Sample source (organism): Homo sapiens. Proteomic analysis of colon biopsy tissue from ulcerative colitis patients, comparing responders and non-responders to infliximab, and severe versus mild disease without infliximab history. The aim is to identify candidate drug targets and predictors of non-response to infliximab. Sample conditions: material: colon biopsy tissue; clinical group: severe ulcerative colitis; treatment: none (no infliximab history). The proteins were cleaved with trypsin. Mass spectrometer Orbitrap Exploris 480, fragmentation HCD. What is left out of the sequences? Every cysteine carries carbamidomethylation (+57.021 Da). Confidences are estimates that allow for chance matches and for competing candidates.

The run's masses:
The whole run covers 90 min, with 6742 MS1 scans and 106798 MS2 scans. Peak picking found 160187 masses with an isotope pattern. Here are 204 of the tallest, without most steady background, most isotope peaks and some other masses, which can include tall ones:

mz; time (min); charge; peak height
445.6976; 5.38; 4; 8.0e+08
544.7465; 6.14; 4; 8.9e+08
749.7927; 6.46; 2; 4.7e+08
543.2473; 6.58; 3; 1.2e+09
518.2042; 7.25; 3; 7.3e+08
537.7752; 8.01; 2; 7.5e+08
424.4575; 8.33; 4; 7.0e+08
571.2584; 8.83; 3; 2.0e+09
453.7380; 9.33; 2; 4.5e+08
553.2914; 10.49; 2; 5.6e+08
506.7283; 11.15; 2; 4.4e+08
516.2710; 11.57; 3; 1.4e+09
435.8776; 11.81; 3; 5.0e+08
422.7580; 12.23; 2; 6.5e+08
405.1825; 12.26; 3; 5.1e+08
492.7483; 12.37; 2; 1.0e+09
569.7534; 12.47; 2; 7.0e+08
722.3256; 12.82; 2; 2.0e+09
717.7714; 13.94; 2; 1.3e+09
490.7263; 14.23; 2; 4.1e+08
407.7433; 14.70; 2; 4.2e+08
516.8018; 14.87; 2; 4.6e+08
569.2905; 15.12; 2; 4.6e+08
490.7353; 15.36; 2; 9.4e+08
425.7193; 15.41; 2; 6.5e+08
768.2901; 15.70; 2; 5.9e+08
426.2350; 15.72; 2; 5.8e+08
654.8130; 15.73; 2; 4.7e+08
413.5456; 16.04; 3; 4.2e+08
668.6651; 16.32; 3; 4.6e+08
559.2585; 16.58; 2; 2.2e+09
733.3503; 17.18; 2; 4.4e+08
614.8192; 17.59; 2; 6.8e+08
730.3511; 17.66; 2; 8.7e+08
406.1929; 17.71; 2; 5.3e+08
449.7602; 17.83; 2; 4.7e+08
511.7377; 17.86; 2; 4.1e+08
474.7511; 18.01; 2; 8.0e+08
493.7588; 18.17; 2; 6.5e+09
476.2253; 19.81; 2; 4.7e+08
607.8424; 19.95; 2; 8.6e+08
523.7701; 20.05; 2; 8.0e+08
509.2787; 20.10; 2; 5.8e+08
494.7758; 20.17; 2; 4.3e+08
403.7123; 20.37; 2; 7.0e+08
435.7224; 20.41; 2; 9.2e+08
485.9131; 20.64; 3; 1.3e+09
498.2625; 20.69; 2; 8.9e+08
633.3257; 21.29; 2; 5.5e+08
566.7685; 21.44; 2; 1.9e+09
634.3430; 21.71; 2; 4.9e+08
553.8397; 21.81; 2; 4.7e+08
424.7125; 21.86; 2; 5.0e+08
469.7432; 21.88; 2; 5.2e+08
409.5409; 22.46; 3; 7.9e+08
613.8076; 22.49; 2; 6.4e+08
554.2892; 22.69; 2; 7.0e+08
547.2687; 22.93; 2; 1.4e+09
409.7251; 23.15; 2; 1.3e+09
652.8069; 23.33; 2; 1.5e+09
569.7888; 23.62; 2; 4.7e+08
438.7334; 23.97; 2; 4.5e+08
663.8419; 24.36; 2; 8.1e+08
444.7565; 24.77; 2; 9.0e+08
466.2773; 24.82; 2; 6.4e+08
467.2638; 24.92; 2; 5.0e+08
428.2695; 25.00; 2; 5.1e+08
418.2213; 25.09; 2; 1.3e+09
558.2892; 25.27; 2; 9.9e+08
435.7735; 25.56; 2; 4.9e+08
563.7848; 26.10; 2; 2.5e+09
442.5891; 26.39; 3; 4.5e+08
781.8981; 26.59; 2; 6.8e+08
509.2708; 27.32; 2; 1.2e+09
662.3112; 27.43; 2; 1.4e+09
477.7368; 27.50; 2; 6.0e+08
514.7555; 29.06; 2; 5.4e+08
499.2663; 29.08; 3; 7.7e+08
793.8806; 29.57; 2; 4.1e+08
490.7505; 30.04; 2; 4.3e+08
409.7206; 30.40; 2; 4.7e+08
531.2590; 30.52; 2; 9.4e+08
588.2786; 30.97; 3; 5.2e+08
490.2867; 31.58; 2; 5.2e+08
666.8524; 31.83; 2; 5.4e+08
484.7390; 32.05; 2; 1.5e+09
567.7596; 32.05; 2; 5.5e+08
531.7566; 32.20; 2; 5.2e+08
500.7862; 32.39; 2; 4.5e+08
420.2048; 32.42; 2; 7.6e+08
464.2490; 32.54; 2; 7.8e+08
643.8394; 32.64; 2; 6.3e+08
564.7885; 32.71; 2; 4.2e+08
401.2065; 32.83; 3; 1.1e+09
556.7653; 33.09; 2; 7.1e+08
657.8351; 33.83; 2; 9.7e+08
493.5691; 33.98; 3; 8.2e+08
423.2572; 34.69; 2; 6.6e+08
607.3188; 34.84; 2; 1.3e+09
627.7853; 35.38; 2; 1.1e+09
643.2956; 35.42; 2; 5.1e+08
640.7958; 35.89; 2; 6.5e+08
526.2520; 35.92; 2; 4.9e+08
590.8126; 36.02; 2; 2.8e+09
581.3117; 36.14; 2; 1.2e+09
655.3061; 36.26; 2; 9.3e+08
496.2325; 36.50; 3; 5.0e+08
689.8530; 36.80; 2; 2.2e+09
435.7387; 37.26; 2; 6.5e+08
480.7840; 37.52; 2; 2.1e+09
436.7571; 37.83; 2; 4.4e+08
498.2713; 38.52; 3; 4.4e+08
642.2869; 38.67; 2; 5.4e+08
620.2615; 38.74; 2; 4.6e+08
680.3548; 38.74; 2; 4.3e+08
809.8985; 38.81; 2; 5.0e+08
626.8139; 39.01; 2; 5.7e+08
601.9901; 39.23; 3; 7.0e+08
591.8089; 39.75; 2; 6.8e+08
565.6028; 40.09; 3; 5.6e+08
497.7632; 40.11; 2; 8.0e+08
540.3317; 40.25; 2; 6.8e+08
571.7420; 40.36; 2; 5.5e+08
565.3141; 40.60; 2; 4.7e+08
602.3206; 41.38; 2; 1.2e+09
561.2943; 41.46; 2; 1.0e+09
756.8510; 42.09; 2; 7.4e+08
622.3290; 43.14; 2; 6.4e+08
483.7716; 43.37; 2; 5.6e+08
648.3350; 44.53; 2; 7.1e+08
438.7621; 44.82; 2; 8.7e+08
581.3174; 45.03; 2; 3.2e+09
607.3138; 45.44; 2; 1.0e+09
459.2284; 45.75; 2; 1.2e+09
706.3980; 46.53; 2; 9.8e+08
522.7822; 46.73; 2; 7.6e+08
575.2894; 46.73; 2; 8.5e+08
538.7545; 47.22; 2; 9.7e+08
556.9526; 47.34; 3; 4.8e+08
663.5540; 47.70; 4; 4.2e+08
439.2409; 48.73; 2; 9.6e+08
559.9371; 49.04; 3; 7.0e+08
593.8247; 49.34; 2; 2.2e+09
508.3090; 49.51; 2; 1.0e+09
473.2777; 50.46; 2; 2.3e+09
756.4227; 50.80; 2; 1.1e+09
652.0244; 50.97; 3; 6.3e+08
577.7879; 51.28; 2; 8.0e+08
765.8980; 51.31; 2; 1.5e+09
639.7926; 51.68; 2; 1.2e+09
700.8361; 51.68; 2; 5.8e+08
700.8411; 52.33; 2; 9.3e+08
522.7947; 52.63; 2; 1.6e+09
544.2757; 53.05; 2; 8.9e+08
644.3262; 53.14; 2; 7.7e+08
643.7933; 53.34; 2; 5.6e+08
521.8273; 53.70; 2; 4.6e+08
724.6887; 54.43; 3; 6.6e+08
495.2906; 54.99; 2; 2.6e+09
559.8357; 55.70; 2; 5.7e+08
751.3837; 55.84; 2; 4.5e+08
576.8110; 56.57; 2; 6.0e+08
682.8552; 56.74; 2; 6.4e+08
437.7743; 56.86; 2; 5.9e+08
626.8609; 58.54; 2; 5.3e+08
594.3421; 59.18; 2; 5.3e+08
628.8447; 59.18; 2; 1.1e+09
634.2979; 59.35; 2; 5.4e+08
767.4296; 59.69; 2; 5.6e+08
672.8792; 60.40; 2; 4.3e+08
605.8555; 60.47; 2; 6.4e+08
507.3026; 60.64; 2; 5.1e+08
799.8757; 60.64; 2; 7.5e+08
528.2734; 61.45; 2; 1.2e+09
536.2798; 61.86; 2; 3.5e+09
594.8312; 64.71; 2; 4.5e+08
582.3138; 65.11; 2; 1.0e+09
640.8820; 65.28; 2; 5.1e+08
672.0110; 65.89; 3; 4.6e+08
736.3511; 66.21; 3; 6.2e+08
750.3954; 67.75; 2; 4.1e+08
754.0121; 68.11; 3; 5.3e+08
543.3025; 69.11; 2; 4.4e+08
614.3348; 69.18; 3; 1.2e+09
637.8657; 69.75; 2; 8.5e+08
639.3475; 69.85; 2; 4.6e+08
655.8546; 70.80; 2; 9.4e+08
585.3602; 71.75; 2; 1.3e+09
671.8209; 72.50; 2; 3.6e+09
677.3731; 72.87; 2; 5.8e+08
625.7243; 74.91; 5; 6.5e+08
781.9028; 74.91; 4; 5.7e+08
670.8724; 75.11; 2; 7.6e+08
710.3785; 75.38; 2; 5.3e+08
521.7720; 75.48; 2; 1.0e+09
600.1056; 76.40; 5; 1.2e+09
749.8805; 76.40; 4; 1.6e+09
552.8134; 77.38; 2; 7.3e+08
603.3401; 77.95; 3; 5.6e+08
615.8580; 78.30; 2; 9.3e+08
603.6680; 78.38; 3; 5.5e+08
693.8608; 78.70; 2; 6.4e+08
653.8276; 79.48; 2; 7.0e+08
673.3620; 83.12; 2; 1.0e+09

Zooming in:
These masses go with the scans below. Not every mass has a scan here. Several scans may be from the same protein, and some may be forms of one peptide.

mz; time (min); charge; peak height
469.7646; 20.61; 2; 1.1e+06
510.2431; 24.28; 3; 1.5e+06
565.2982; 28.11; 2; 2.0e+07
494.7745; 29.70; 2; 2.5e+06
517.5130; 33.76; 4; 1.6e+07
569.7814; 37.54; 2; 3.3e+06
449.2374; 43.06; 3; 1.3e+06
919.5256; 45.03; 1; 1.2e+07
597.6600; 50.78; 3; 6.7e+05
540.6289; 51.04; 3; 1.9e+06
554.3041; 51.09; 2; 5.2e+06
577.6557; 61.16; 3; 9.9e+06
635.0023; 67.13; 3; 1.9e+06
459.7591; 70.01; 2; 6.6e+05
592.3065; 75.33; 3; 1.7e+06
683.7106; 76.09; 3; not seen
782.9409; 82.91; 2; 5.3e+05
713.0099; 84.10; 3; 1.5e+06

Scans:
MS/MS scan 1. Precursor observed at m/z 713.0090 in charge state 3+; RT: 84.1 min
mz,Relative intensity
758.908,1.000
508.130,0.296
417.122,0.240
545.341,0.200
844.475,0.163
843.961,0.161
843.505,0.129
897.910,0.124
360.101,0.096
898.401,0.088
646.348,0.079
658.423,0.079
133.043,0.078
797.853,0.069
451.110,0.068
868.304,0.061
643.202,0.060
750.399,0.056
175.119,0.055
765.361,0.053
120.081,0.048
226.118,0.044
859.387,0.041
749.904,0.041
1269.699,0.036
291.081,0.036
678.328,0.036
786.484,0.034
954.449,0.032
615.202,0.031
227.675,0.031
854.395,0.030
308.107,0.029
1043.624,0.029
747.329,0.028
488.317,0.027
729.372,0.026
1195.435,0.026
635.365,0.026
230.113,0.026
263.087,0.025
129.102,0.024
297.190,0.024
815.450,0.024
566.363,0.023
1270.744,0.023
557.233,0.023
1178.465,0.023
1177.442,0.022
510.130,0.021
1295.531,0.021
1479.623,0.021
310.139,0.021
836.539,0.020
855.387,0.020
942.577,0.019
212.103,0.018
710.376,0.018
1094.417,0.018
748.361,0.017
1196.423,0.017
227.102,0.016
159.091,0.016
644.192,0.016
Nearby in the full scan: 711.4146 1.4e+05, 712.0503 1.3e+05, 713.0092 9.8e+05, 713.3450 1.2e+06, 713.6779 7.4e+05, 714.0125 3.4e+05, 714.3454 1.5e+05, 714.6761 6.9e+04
Shortlist:
* AGTLSITEFADMLSGNAGGFR with a sodium ion in place of a proton (+21.982 Da); the site is not settled [40%]
From: Plectin (PLEC, Q15149), if the peptide is right
Fragment annotation:
175.119 → y(1)+
678.328 → y(7)+
765.361 → y(8)+
747.329 → y(14)++
797.853 → y(15)++
854.395 → y(16)++
897.910 → y(17)++
954.449 → y(18)++
230.113 → b(3)+
212.103 → b(3)-H2O+
120.081 → Imm-F

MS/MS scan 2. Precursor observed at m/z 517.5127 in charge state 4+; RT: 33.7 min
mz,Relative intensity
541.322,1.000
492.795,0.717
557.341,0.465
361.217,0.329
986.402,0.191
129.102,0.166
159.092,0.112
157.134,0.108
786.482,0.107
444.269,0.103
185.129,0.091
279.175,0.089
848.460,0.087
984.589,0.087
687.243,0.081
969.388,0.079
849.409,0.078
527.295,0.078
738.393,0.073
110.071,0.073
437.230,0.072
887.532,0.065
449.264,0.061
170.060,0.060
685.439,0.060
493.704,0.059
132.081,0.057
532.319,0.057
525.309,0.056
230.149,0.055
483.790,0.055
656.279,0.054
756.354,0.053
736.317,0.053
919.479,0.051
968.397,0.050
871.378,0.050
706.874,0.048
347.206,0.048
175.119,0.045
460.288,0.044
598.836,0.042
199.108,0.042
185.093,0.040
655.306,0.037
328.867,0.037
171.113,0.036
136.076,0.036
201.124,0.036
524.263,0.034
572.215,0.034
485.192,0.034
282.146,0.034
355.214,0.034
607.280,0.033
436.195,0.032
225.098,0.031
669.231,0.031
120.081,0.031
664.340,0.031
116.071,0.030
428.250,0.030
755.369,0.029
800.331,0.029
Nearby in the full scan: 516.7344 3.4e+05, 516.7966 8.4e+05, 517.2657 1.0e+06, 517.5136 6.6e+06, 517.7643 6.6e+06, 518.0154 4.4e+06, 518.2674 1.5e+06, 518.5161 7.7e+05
Shortlist:
* WLHSMTDDPPTTKPLTAR [99%]
From: NADH dehydrogenase [ubiquinone] 1 alpha subcomplex subunit 12 (NDUFA12, Q9UI09)
Fragment annotation:
175.119 → y(1)+
347.206 → y(3)+
460.288 → y(4)+
557.341 → y(5)+
279.175 → y(5)++
685.439 → y(6)+
786.482 → y(7)+
887.532 → y(8)+
444.269 → y(8)++
984.589 → y(9)+
492.795 → y(9)++
328.867 → y(9)+++
541.322 → y(10)++
361.217 → y(10)+++
598.836 → y(11)++
706.874 → y(13)++
437.230 → b(3)+
524.263 → b(4)+
655.306 → b(5)+
756.354 → b(6)+
871.378 → b(7)+
436.195 → b(7)++
986.402 → b(8)+
493.704 → b(8)++
483.790 → y(9)-H2O++
532.319 → y(10)-H2O++
968.397 → b(8)-H2O+
171.113 → internal PT-CO
199.108 → internal PT
225.098 → internal HS
230.149 → internal TK
428.250 → internal PTTK
110.071 → Imm-H
159.092 → Imm-W

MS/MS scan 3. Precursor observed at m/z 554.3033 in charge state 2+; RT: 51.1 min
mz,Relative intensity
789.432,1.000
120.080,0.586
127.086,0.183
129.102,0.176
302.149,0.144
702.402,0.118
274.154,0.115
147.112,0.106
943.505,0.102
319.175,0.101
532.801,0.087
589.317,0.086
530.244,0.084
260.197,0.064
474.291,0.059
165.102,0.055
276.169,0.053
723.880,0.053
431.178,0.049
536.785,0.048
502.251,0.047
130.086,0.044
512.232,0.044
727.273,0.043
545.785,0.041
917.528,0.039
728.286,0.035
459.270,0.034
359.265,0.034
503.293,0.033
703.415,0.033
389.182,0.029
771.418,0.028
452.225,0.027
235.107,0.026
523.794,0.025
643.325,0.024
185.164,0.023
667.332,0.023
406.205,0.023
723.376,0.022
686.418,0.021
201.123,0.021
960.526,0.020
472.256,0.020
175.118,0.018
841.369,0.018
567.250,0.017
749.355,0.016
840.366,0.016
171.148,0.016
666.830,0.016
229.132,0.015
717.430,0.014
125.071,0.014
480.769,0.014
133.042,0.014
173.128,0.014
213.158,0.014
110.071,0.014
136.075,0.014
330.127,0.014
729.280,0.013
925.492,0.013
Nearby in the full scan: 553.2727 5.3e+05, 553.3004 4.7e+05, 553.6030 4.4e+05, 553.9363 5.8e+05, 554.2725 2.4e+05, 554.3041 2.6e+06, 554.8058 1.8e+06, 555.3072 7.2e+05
Shortlist:
* FK[+43.0058]SLDDVIK [90%]
From: Aldehyde dehydrogenase 1A1 (ALDH1A1, P00352)
Fragment annotation:
147.112 → y(1)+
260.197 → y(2)+
359.265 → y(3)+
474.291 → y(4)+
589.317 → y(5)+
702.402 → y(6)+
789.432 → y(7)+
960.526 → y(8)+
480.769 → y(8)++
319.175 → b(2)+
406.205 → b(3)+
129.102 → y(1)-H2O+
130.086 → y(1)-NH3+
229.132 → y(4)-NH3++
771.418 → y(7)-H2O+
302.149 → b(2)-NH3+
389.182 → b(3)-NH3+
545.785 → prec-NH3++
173.128 → internal SL-CO
185.164 → internal VI-CO
201.123 → internal SL
213.158 → internal VI
330.127 → internal DDV
431.178 → internal SLDD
120.080 → Imm-F

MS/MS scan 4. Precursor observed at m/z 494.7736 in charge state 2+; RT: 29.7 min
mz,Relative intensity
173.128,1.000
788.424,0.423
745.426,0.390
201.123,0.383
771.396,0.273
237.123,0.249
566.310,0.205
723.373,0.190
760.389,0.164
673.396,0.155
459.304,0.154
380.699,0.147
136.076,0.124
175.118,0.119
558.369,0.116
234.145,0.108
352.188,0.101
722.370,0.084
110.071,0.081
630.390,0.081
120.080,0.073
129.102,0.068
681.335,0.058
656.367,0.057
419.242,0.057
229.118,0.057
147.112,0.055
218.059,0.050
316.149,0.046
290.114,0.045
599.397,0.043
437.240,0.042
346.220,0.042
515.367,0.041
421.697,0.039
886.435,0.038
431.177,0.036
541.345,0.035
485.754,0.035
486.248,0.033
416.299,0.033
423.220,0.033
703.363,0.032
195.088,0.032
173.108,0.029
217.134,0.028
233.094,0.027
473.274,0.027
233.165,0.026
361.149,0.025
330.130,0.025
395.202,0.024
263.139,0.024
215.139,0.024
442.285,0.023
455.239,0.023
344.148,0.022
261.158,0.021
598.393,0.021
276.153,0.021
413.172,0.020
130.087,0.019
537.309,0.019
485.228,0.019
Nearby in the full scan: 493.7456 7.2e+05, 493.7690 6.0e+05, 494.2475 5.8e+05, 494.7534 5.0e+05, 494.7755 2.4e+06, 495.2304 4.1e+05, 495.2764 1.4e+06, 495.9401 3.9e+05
Shortlist:
* SLDDVIK[+43.0058]R [90%]
From: Aldehyde dehydrogenase 1A1 (ALDH1A1, P00352)
Fragment annotation:
175.118 → y(1)+
346.220 → y(2)+
459.304 → y(3)+
558.369 → y(4)+
673.396 → y(5)+
788.424 → y(6)+
201.123 → b(2)+
316.149 → b(3)+
431.177 → b(4)+
541.345 → y(4)-NH3+
656.367 → y(5)-NH3+
771.396 → y(6)-NH3+
413.172 → b(4)-H2O+
173.128 → a(2)+
229.118 → internal LD
330.130 → internal DDV

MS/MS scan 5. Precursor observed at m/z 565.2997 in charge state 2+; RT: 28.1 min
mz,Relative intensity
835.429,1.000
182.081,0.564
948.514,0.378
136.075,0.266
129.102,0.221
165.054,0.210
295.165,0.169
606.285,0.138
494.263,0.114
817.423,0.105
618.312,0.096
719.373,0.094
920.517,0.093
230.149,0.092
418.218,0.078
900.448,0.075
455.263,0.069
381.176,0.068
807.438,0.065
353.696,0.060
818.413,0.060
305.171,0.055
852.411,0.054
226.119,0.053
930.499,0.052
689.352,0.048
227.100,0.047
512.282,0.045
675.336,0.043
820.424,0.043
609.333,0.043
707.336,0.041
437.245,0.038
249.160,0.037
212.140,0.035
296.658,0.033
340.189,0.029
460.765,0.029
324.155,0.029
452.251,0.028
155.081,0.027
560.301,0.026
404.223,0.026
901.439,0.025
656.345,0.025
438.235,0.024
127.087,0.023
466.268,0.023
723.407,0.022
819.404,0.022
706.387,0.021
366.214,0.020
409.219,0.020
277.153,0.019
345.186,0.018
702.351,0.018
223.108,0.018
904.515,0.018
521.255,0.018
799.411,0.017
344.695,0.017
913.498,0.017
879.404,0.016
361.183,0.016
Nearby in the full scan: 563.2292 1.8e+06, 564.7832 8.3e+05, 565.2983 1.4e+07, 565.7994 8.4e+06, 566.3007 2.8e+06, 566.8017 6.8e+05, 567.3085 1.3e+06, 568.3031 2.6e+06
Shortlist: not identified

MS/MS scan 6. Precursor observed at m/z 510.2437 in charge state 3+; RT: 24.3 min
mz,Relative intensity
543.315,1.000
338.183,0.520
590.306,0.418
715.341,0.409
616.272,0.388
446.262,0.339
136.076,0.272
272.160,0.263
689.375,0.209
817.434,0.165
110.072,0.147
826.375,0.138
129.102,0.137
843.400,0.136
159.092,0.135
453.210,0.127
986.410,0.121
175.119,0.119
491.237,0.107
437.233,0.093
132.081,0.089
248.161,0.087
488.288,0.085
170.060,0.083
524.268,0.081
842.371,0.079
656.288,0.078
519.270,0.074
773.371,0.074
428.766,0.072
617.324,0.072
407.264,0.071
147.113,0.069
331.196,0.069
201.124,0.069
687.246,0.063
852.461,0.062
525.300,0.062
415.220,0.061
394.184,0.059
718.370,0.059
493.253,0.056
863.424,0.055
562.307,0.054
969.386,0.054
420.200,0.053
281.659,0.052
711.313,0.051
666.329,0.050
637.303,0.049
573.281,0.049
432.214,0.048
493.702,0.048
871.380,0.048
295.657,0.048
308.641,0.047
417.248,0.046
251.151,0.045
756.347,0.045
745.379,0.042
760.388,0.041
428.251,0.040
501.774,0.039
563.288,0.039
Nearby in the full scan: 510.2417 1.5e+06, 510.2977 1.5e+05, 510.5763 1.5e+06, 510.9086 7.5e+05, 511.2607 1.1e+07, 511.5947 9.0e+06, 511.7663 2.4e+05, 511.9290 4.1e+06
Compared with scan 2, the neutral mass is about 538.31 Da lighter. Shared peaks include scan 2's b(3)+, b(4)+, b(6)+, b(7)+, b(8)+ and b(8)++. Moved by the same mass, divided by the ion's charge: scan 2's y(10)++ to 272.160 (y(5)++ here).
Shortlist:
* WLHSMTDDPPTTK [99%]
From: NADH dehydrogenase [ubiquinone] 1 alpha subcomplex subunit 12 (NDUFA12, Q9UI09)
Fragment annotation:
147.113 → y(1)+
248.161 → y(2)+
446.262 → y(4)+
543.315 → y(5)+
272.160 → y(5)++
773.371 → y(7)+
437.233 → b(3)+
524.268 → b(4)+
756.347 → b(6)+
871.380 → b(7)+
986.410 → b(8)+
493.702 → b(8)++
129.102 → y(1)-H2O+
331.196 → y(3)-H2O+
428.251 → y(4)-H2O+
525.300 → y(5)-H2O+
637.303 → b(5)-H2O+
338.183 → internal LHS
110.072 → Imm-H
159.092 → Imm-W

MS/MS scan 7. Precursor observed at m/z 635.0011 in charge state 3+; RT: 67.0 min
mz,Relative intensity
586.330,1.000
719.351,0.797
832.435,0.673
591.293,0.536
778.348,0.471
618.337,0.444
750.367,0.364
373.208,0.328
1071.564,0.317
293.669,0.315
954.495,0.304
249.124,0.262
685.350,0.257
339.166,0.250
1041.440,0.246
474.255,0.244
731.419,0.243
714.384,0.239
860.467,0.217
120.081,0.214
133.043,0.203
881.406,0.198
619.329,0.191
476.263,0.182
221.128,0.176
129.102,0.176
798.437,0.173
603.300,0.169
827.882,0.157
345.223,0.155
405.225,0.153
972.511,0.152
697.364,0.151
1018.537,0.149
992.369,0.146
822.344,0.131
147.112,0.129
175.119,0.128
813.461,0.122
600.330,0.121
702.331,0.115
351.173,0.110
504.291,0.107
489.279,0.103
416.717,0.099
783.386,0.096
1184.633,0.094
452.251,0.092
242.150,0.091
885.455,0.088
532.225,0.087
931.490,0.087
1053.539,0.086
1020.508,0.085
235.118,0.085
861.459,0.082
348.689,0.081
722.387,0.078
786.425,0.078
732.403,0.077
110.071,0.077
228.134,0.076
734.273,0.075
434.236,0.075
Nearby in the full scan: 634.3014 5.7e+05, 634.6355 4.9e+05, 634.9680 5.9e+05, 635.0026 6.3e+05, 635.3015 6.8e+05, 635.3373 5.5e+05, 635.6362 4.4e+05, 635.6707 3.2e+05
Shortlist:
* KLADEQLSSVIQDMAVR [99%]
From: sn-1-specific diacylglycerol lipase ABHD11 (ABHD11, Q8NFV4)
Fragment annotation:
175.119 → y(1)+
345.223 → y(3)+
476.263 → y(4)+
591.293 → y(5)+
719.351 → y(6)+
832.435 → y(7)+
416.717 → y(7)++
931.490 → y(8)+
1018.537 → y(9)+
685.350 → b(6)+
798.437 → b(7)+
885.455 → b(8)+
972.511 → b(9)+
1071.564 → b(10)+
1184.633 → b(11)+
714.384 → b(13)++
702.331 → y(6)-NH3+
351.173 → y(6)-H2O++
434.236 → b(8)-H2O++
954.495 → b(9)-H2O+
1053.539 → b(10)-H2O+

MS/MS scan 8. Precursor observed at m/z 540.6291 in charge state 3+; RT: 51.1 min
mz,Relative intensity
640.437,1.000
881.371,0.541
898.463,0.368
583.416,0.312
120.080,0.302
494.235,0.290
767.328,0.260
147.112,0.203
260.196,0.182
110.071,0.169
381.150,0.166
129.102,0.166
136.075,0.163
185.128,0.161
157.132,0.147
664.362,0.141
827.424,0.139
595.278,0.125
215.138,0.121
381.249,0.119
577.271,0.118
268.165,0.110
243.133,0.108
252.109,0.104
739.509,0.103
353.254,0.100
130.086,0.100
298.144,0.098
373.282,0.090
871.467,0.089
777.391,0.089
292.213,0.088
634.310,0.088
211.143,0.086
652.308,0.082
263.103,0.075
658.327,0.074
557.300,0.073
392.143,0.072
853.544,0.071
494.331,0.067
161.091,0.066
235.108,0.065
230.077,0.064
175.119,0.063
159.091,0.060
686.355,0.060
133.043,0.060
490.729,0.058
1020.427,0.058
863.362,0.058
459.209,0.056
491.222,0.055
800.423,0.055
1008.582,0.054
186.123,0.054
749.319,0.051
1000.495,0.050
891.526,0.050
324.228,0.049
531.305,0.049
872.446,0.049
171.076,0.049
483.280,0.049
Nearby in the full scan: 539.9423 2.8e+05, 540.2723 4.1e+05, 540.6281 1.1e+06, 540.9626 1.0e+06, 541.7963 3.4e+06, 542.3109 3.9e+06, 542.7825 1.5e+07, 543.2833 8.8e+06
Shortlist:
* HNELTGDNVGPLILK [99%]
From: CDGSH iron-sulfur domain-containing protein 2 (CISD2, Q8N5K1)
Fragment annotation:
147.112 → y(1)+
260.196 → y(2)+
373.282 → y(3)+
583.416 → y(5)+
292.213 → y(5)++
640.437 → y(6)+
739.509 → y(7)+
853.544 → y(8)+
252.109 → b(2)+
381.150 → b(3)+
494.235 → b(4)+
595.278 → b(5)+
298.144 → b(5)++
652.308 → b(6)+
767.328 → b(7)+
881.371 → b(8)+
490.729 → b(9)++
129.102 → y(1)-H2O+
130.086 → y(1)-NH3+
1008.582 → y(10)-NH3+
577.271 → b(5)-H2O+
749.319 → b(7)-H2O+
863.362 → b(8)-H2O+
1020.427 → b(10)-NH3+
211.143 → internal PL
215.138 → internal LT
230.077 → internal DN
243.133 → internal EL
268.165 → internal GPL
324.228 → internal PLI
381.249 → internal GPLI
110.071 → Imm-H

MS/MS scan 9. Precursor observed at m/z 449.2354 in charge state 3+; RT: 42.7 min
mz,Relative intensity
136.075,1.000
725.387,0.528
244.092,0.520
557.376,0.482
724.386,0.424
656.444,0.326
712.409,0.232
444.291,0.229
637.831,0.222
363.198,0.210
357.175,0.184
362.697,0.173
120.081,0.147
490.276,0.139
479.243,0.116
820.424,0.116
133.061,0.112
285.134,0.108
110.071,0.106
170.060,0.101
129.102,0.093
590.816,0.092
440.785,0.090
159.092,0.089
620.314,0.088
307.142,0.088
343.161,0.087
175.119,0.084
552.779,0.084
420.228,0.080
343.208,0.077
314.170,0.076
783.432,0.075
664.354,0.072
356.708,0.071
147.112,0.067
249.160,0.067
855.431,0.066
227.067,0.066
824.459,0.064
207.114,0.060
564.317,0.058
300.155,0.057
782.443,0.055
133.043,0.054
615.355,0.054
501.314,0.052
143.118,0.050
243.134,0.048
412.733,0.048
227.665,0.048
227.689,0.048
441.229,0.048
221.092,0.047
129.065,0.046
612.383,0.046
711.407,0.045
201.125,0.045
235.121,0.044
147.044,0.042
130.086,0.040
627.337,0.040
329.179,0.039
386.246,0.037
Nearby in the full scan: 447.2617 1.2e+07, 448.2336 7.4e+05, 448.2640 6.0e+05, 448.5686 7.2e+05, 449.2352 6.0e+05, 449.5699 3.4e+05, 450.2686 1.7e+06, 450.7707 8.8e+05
Shortlist:
* AGLFHGTELLCK [90%]
From: Phosphatidylinositol 4,5-bisphosphate 3-kinase catalytic subunit beta isoform (PIK3CB, P42338)
Fragment annotation:
147.112 → y(1)+
307.142 → y(2)+
420.228 → y(3)+
820.424 → y(7)+
479.243 → y(8)++
552.779 → y(9)++
637.831 → y(11)++
129.065 → b(2)+
129.102 → y(1)-H2O+
130.086 → y(1)-NH3+
110.071 → Imm-H
120.081 → Imm-F
133.043 → Imm-C(cam)
Another precursor seems to contribute: YGGELVPHFPAR (3+, m/z 448.23): y(1)+ 175.119, b(2)+ 221.092, y(3)+ 343.208, y(4)+ 490.276, y(5)+ 627.337, y(6)+ 724.386

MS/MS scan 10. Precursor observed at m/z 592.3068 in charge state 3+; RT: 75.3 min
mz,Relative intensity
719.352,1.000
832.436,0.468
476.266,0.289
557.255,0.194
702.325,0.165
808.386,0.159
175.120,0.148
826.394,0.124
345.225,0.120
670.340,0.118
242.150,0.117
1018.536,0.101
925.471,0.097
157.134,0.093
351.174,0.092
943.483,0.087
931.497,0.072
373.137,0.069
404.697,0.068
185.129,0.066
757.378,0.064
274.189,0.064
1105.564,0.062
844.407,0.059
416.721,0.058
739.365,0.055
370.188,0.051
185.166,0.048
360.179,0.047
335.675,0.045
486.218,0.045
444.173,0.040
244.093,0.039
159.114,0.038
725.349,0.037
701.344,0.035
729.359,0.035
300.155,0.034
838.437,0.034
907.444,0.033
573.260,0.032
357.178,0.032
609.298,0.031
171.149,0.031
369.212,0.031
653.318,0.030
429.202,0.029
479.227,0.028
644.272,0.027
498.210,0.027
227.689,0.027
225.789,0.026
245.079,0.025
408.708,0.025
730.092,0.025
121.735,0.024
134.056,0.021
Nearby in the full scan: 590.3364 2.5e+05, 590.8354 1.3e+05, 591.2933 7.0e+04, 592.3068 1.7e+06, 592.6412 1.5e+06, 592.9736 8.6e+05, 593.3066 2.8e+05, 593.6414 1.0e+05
Relative to scan 7, the neutral mass is about 128.08 Da lighter. Shared peaks include that scan's y(1)+, y(3)+, y(4)+, y(6)+, y(7)+, y(7)++, y(8)+ and y(9)+. Shifted by that mass: scan 7's b(6)+ to 557.255 (b(5)+ here), b(7)+ to 670.340 (b(6)+ here), b(8)+ to 757.378 (b(7)+ here), b(10)+ to 943.483 (b(9)+ here).
Shortlist:
* LADEQLSSVIQDMAVR [99%]
From: sn-1-specific diacylglycerol lipase ABHD11 (ABHD11, Q8NFV4)
Fragment annotation:
175.120 → y(1)+
274.189 → y(2)+
345.225 → y(3)+
476.266 → y(4)+
719.352 → y(6)+
360.179 → y(6)++
832.436 → y(7)+
416.721 → y(7)++
931.497 → y(8)+
1018.536 → y(9)+
1105.564 → y(10)+
185.129 → b(2)+
300.155 → b(3)+
429.202 → b(4)+
557.255 → b(5)+
670.340 → b(6)+
757.378 → b(7)+
844.407 → b(8)+
943.483 → b(9)+
701.344 → y(6)-H2O+
702.325 → y(6)-NH3+
351.174 → y(6)-H2O++
653.318 → b(6)-NH3+
739.365 → b(7)-H2O+
826.394 → b(8)-H2O+
925.471 → b(9)-H2O+
157.134 → a(2)+
242.150 → internal QL
244.093 → internal QD
245.079 → internal DE
357.178 → internal IQD
373.137 → internal DEQ
444.173 → internal ADEQ
486.218 → internal DEQL

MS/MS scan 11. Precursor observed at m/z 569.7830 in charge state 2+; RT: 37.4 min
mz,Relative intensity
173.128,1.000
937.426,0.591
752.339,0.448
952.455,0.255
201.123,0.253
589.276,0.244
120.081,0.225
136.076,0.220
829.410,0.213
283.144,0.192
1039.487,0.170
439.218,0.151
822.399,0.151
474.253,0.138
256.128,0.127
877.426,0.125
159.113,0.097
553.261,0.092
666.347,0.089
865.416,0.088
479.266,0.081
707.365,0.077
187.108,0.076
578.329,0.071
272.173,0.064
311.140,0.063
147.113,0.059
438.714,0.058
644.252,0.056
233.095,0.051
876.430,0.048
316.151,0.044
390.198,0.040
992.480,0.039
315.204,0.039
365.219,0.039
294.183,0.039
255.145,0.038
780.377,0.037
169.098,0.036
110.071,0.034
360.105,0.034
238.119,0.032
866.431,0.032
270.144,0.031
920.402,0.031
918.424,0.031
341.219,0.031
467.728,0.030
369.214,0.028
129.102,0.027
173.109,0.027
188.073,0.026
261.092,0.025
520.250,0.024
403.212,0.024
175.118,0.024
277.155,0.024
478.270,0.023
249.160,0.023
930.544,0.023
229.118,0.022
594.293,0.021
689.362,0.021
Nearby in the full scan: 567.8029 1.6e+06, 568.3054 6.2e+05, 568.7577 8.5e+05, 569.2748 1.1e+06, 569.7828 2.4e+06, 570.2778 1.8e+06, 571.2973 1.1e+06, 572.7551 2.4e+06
Shortlist:
* VSSLYDAMPR [99%]
From: Plectin (PLEC, Q15149)
Fragment annotation:
175.118 → y(1)+
272.173 → y(2)+
403.212 → y(3)+
474.253 → y(4)+
589.276 → y(5)+
752.339 → y(6)+
865.416 → y(7)+
952.455 → y(8)+
1039.487 → y(9)+
520.250 → y(9)++
187.108 → b(2)+
255.145 → y(2)-NH3+
467.728 → y(8)-H2O++
169.098 → b(2)-H2O+
256.128 → b(3)-H2O+
369.214 → b(4)-H2O+
159.113 → a(2)+
136.076 → Imm-Y

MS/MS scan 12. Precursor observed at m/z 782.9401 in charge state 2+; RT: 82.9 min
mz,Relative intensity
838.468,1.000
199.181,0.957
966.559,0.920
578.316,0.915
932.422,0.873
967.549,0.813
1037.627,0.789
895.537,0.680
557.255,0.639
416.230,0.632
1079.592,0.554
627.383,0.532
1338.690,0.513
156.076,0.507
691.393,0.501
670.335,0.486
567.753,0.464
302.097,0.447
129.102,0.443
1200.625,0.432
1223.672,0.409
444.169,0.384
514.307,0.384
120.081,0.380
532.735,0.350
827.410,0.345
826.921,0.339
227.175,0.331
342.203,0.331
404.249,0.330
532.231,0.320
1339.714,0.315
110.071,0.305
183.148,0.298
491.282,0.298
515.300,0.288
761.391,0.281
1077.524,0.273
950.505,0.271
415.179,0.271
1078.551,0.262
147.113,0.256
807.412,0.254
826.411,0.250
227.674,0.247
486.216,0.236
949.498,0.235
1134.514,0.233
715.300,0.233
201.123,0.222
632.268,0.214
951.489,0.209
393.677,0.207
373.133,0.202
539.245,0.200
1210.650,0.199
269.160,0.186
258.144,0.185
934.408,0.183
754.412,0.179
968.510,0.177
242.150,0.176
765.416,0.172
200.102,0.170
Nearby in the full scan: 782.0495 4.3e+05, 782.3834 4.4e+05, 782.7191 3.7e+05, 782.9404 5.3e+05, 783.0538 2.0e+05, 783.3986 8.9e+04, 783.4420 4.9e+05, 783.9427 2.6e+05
Shortlist:
* LLDGEAALPAVVFLH [99%]
From: sn-1-specific diacylglycerol lipase ABHD11 (ABHD11, Q8NFV4)
Fragment annotation:
156.076 → y(1)+
269.160 → y(2)+
416.230 → y(3)+
515.300 → y(4)+
895.537 → y(8)+
966.559 → y(9)+
1037.627 → y(10)+
1223.672 → y(12)+
1338.690 → y(13)+
227.175 → b(2)+
342.203 → b(3)+
670.335 → b(7)+
765.416 → b(8)-H2O+
199.181 → a(2)+
302.097 → internal DGE
373.133 → internal DGEA
415.179 → internal LDGE
627.383 → internal PAVVFL
110.071 → Imm-H
120.081 → Imm-F

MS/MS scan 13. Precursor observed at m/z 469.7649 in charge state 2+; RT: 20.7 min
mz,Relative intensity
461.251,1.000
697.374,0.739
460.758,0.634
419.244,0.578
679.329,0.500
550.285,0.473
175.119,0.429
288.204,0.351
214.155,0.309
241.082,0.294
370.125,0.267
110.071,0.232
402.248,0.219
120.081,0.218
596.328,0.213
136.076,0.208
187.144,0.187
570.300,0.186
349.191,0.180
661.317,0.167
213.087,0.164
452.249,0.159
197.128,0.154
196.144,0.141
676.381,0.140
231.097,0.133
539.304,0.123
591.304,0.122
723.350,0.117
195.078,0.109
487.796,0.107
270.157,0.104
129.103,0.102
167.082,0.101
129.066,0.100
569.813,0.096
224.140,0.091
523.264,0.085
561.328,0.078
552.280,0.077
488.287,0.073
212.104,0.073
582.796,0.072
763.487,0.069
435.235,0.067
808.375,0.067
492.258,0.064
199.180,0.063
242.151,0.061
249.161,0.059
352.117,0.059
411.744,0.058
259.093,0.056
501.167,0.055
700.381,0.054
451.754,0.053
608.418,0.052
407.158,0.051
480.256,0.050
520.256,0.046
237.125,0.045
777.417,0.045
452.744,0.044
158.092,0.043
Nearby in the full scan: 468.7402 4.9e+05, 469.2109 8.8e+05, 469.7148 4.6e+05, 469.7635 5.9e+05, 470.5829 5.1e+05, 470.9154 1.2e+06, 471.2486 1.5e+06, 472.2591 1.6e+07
Shortlist:
* QITGHGGLR [99%]
From: NADH dehydrogenase [ubiquinone] 1 alpha subcomplex subunit 12 (NDUFA12, Q9UI09)
Fragment annotation:
175.119 → y(1)+
288.204 → y(2)+
402.248 → y(4)+
539.304 → y(5)+
270.157 → y(5)++
596.328 → y(6)+
697.374 → y(7)+
349.191 → y(7)++
242.151 → b(2)+
158.092 → y(1)-NH3+
224.140 → b(2)-H2O+
520.256 → b(5)-NH3+
214.155 → a(2)+
460.758 → prec-H2O++
461.251 → prec-NH3++
110.071 → Imm-H

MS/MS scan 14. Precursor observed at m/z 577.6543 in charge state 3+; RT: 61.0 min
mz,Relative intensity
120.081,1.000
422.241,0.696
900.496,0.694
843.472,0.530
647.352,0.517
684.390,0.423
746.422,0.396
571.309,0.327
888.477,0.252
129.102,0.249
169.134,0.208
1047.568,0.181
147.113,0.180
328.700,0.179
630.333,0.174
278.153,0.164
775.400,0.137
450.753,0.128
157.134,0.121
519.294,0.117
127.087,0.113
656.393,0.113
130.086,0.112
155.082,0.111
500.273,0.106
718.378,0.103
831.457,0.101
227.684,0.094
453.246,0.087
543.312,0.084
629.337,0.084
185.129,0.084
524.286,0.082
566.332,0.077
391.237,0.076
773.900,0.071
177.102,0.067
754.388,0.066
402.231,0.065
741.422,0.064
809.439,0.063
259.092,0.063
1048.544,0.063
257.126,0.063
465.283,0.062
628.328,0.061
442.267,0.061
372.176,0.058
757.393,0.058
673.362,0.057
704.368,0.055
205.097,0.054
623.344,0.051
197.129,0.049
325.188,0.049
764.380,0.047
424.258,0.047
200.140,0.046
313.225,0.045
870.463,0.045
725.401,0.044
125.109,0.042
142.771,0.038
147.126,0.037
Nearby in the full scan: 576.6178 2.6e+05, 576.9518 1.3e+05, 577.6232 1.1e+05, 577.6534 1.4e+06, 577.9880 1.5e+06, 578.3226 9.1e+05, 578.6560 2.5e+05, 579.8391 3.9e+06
Shortlist:
* IAKEEIFGPVQQIMK [99%]
From: Aldehyde dehydrogenase 1A1 (ALDH1A1, P00352)
Fragment annotation:
147.113 → y(1)+
278.153 → y(2)+
391.237 → y(3)+
519.294 → y(4)+
647.352 → y(5)+
746.422 → y(6)+
843.472 → y(7)+
422.241 → y(7)++
900.496 → y(8)+
450.753 → y(8)++
1047.568 → y(9)+
524.286 → y(9)++
809.439 → y(14)++
185.129 → b(2)+
313.225 → b(3)+
442.267 → b(4)+
571.309 → b(5)+
684.390 → b(6)+
831.457 → b(7)+
888.477 → b(8)+
129.102 → y(1)-H2O+
130.086 → y(1)-NH3+
630.333 → y(5)-NH3+
424.258 → b(4)-H2O+
870.463 → b(8)-H2O+
157.134 → a(2)+
543.312 → a(5)+
656.393 → a(6)+
127.087 → internal GP-CO
155.082 → internal GP
169.134 → internal PV-CO
177.102 → internal FG-CO
197.129 → internal PV
200.140 → internal AK
205.097 → internal FG
257.126 → internal QQ
259.092 → internal EE
325.188 → internal PVQ
372.176 → internal EEI
453.246 → internal PVQQ
500.273 → internal KEEI
566.332 → internal PVQQI
120.081 → Imm-F

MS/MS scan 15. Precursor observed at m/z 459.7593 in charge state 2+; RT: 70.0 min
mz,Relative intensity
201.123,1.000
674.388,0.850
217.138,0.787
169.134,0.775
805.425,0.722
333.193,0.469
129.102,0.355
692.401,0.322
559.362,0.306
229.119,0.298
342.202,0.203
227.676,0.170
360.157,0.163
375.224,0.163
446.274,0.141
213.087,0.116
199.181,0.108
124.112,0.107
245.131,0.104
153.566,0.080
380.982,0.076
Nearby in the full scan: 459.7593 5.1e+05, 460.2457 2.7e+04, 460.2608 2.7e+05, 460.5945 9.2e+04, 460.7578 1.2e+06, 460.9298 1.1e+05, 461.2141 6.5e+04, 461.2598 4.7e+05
Shortlist:
* LMDLLWK [99%]
From: Phosphatidylinositol 4,5-bisphosphate 3-kinase catalytic subunit beta isoform (PIK3CB, P42338)
Fragment annotation:
333.193 → y(2)+
446.274 → y(3)+
559.362 → y(4)+
674.388 → y(5)+
805.425 → y(6)+
245.131 → b(2)+
360.157 → b(3)+
129.102 → y(1)-H2O+
217.138 → a(2)+
201.123 → internal DL-CO
229.119 → internal DL
342.202 → internal DLL

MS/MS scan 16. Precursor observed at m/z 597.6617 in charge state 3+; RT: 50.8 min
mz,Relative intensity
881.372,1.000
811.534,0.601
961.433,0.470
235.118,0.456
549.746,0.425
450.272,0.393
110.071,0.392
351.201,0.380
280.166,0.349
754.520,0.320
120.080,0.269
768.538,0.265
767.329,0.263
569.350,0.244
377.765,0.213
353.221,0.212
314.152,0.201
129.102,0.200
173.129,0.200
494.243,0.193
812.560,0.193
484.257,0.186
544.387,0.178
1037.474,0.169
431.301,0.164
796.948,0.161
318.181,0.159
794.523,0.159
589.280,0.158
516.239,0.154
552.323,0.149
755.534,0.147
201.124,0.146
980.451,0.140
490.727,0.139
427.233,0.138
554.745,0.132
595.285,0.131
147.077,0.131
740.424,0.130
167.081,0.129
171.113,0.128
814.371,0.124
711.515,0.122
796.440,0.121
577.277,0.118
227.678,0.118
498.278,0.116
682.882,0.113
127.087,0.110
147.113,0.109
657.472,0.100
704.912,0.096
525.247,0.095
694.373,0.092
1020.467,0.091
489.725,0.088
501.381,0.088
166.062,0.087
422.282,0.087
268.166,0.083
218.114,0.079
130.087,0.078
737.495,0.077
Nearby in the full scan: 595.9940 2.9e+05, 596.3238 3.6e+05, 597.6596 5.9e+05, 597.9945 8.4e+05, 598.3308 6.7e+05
Against scan 8, this peptide measures about 171.10 Da heavier. The peaks in common include scan 8's b(4)+, b(5)+, b(7)+, b(8)+, b(9)++ and y(1)+. Shifted by that mass, divided by the ion's charge: scan 8's y(2)+ to 431.301 (y(3)+ here), y(3)+ to 544.387 (y(4)+ here), y(5)+ to 754.520 (y(6)+ here), y(5)++ to 377.765 (y(6)++ here), y(6)+ to 811.534 (y(7)+ here).
Shortlist:
* HNELTGDNVGPLILK[+43.0058]K [90%]
From: CDGSH iron-sulfur domain-containing protein 2 (CISD2, Q8N5K1)
Fragment annotation:
147.113 → y(1)+
431.301 → y(3)+
544.387 → y(4)+
657.472 → y(5)+
754.520 → y(6)+
377.765 → y(6)++
811.534 → y(7)+
494.243 → b(4)+
595.285 → b(5)+
767.329 → b(7)+
881.372 → b(8)+
980.451 → b(9)+
490.727 → b(9)++
1037.474 → b(10)+
129.102 → y(1)-H2O+
130.087 → y(1)-NH3+
737.495 → y(6)-NH3+
794.523 → y(7)-NH3+
577.277 → b(5)-H2O+
268.166 → internal GPL
110.071 → Imm-H

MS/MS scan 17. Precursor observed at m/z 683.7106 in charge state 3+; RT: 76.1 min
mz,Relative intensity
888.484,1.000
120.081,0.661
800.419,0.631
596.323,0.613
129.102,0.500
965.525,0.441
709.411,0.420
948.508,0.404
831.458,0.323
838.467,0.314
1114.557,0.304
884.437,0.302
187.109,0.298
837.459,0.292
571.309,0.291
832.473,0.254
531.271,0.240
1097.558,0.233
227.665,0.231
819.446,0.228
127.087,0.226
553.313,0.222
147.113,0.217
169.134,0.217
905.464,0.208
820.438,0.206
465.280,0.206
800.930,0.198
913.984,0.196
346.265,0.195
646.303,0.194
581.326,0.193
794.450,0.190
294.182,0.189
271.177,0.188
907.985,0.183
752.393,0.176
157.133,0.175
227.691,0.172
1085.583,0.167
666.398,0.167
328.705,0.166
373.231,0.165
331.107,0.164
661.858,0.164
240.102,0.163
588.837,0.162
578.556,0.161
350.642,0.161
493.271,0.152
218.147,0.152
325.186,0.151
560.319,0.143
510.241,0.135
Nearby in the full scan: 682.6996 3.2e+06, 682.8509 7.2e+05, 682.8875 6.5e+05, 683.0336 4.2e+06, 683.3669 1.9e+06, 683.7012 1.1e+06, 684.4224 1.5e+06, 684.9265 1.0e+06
Compared with scan 14, this peptide measures about 318.17 Da heavier. Recurring here: that scan's b(5)+, b(7)+, b(8)+ and y(1)+. Shifted by that mass, divided by the ion's charge: that scan's y(2)+ to 596.323 (y(4)+ here), y(3)+ to 709.411 (y(5)+ here), y(4)+ to 837.459 (y(6)+ here), y(5)+ to 965.525 (y(7)+ here), y(7)++ to 581.326 (y(9)++ here).
Shortlist:
* IAKEEIFGPVQQIMK[+43.0058]FK [90%]
From: Aldehyde dehydrogenase 1A1 (ALDH1A1, P00352)
Fragment annotation:
147.113 → y(1)+
294.182 → y(2)+
465.280 → y(3)+
596.323 → y(4)+
709.411 → y(5)+
837.459 → y(6)+
965.525 → y(7)+
581.326 → y(9)++
571.309 → b(5)+
831.458 → b(7)+
888.484 → b(8)+
493.271 → b(9)++
129.102 → y(1)-H2O+
820.438 → y(6)-NH3+
948.508 → y(7)-NH3+
661.858 → b(12)-H2O++
157.133 → a(2)+
325.186 → internal PVQ
120.081 → Imm-F
838.467 → y(6)+ iso1

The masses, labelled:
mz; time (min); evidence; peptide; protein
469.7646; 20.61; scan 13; QITGHGGLR; NDUFA12
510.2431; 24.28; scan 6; WLHSMTDDPPTTK; NDUFA12
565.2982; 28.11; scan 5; not assigned; -
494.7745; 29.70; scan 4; SLDDVIK[+43.0058]R; ALDH1A1
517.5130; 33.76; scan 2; WLHSMTDDPPTTKPLTAR; NDUFA12
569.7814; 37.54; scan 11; VSSLYDAMPR; PLEC
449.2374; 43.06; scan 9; AGLFHGTELLCK; PIK3CB
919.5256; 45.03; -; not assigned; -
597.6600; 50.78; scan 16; HNELTGDNVGPLILK[+43.0058]K; CISD2
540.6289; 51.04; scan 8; HNELTGDNVGPLILK; CISD2
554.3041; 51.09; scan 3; FK[+43.0058]SLDDVIK; ALDH1A1
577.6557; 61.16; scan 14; IAKEEIFGPVQQIMK; ALDH1A1
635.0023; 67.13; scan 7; KLADEQLSSVIQDMAVR; ABHD11
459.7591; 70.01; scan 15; LMDLLWK; PIK3CB
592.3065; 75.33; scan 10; LADEQLSSVIQDMAVR; ABHD11
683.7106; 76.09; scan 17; IAKEEIFGPVQQIMK[+43.0058]FK; ALDH1A1
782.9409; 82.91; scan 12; LLDGEAALPAVVFLH; ABHD11
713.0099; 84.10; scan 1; AGTLSITEFADMLSGNAGGFR plus a sodium ion in place of a proton (+21.982 Da), site not determined (only a guess); PLEC, if the peptide is right

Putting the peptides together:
- Scans 2, 6 and 13: 3 peptides of NADH dehydrogenase [ubiquinone] 1 alpha subcomplex subunit 12 (NDUFA12, Q9UI09). These scans cover residues 13-21 and 89-106 of its 145 residues.
- Scans 3, 4, 14 and 17: 4 peptides of Aldehyde dehydrogenase 1A1 (ALDH1A1, P00352). These scans cover residues 396-420 of its 501 residues.
- Scans 7, 10 and 12: 3 peptides of sn-1-specific diacylglycerol lipase ABHD11 (ABHD11, Q8NFV4). These scans cover residues 50-64 and 191-207 of its 306 residues.
- Scans 8 and 16: 2 peptides of CDGSH iron-sulfur domain-containing protein 2 (CISD2, Q8N5K1). These scans cover residues 117-132 of its 135 residues.
- Scans 9 and 15: 2 peptides of Phosphatidylinositol 4,5-bisphosphate 3-kinase catalytic subunit beta isoform (PIK3CB, P42338). These scans cover residues 355-366 and 822-828 of its 1070 residues.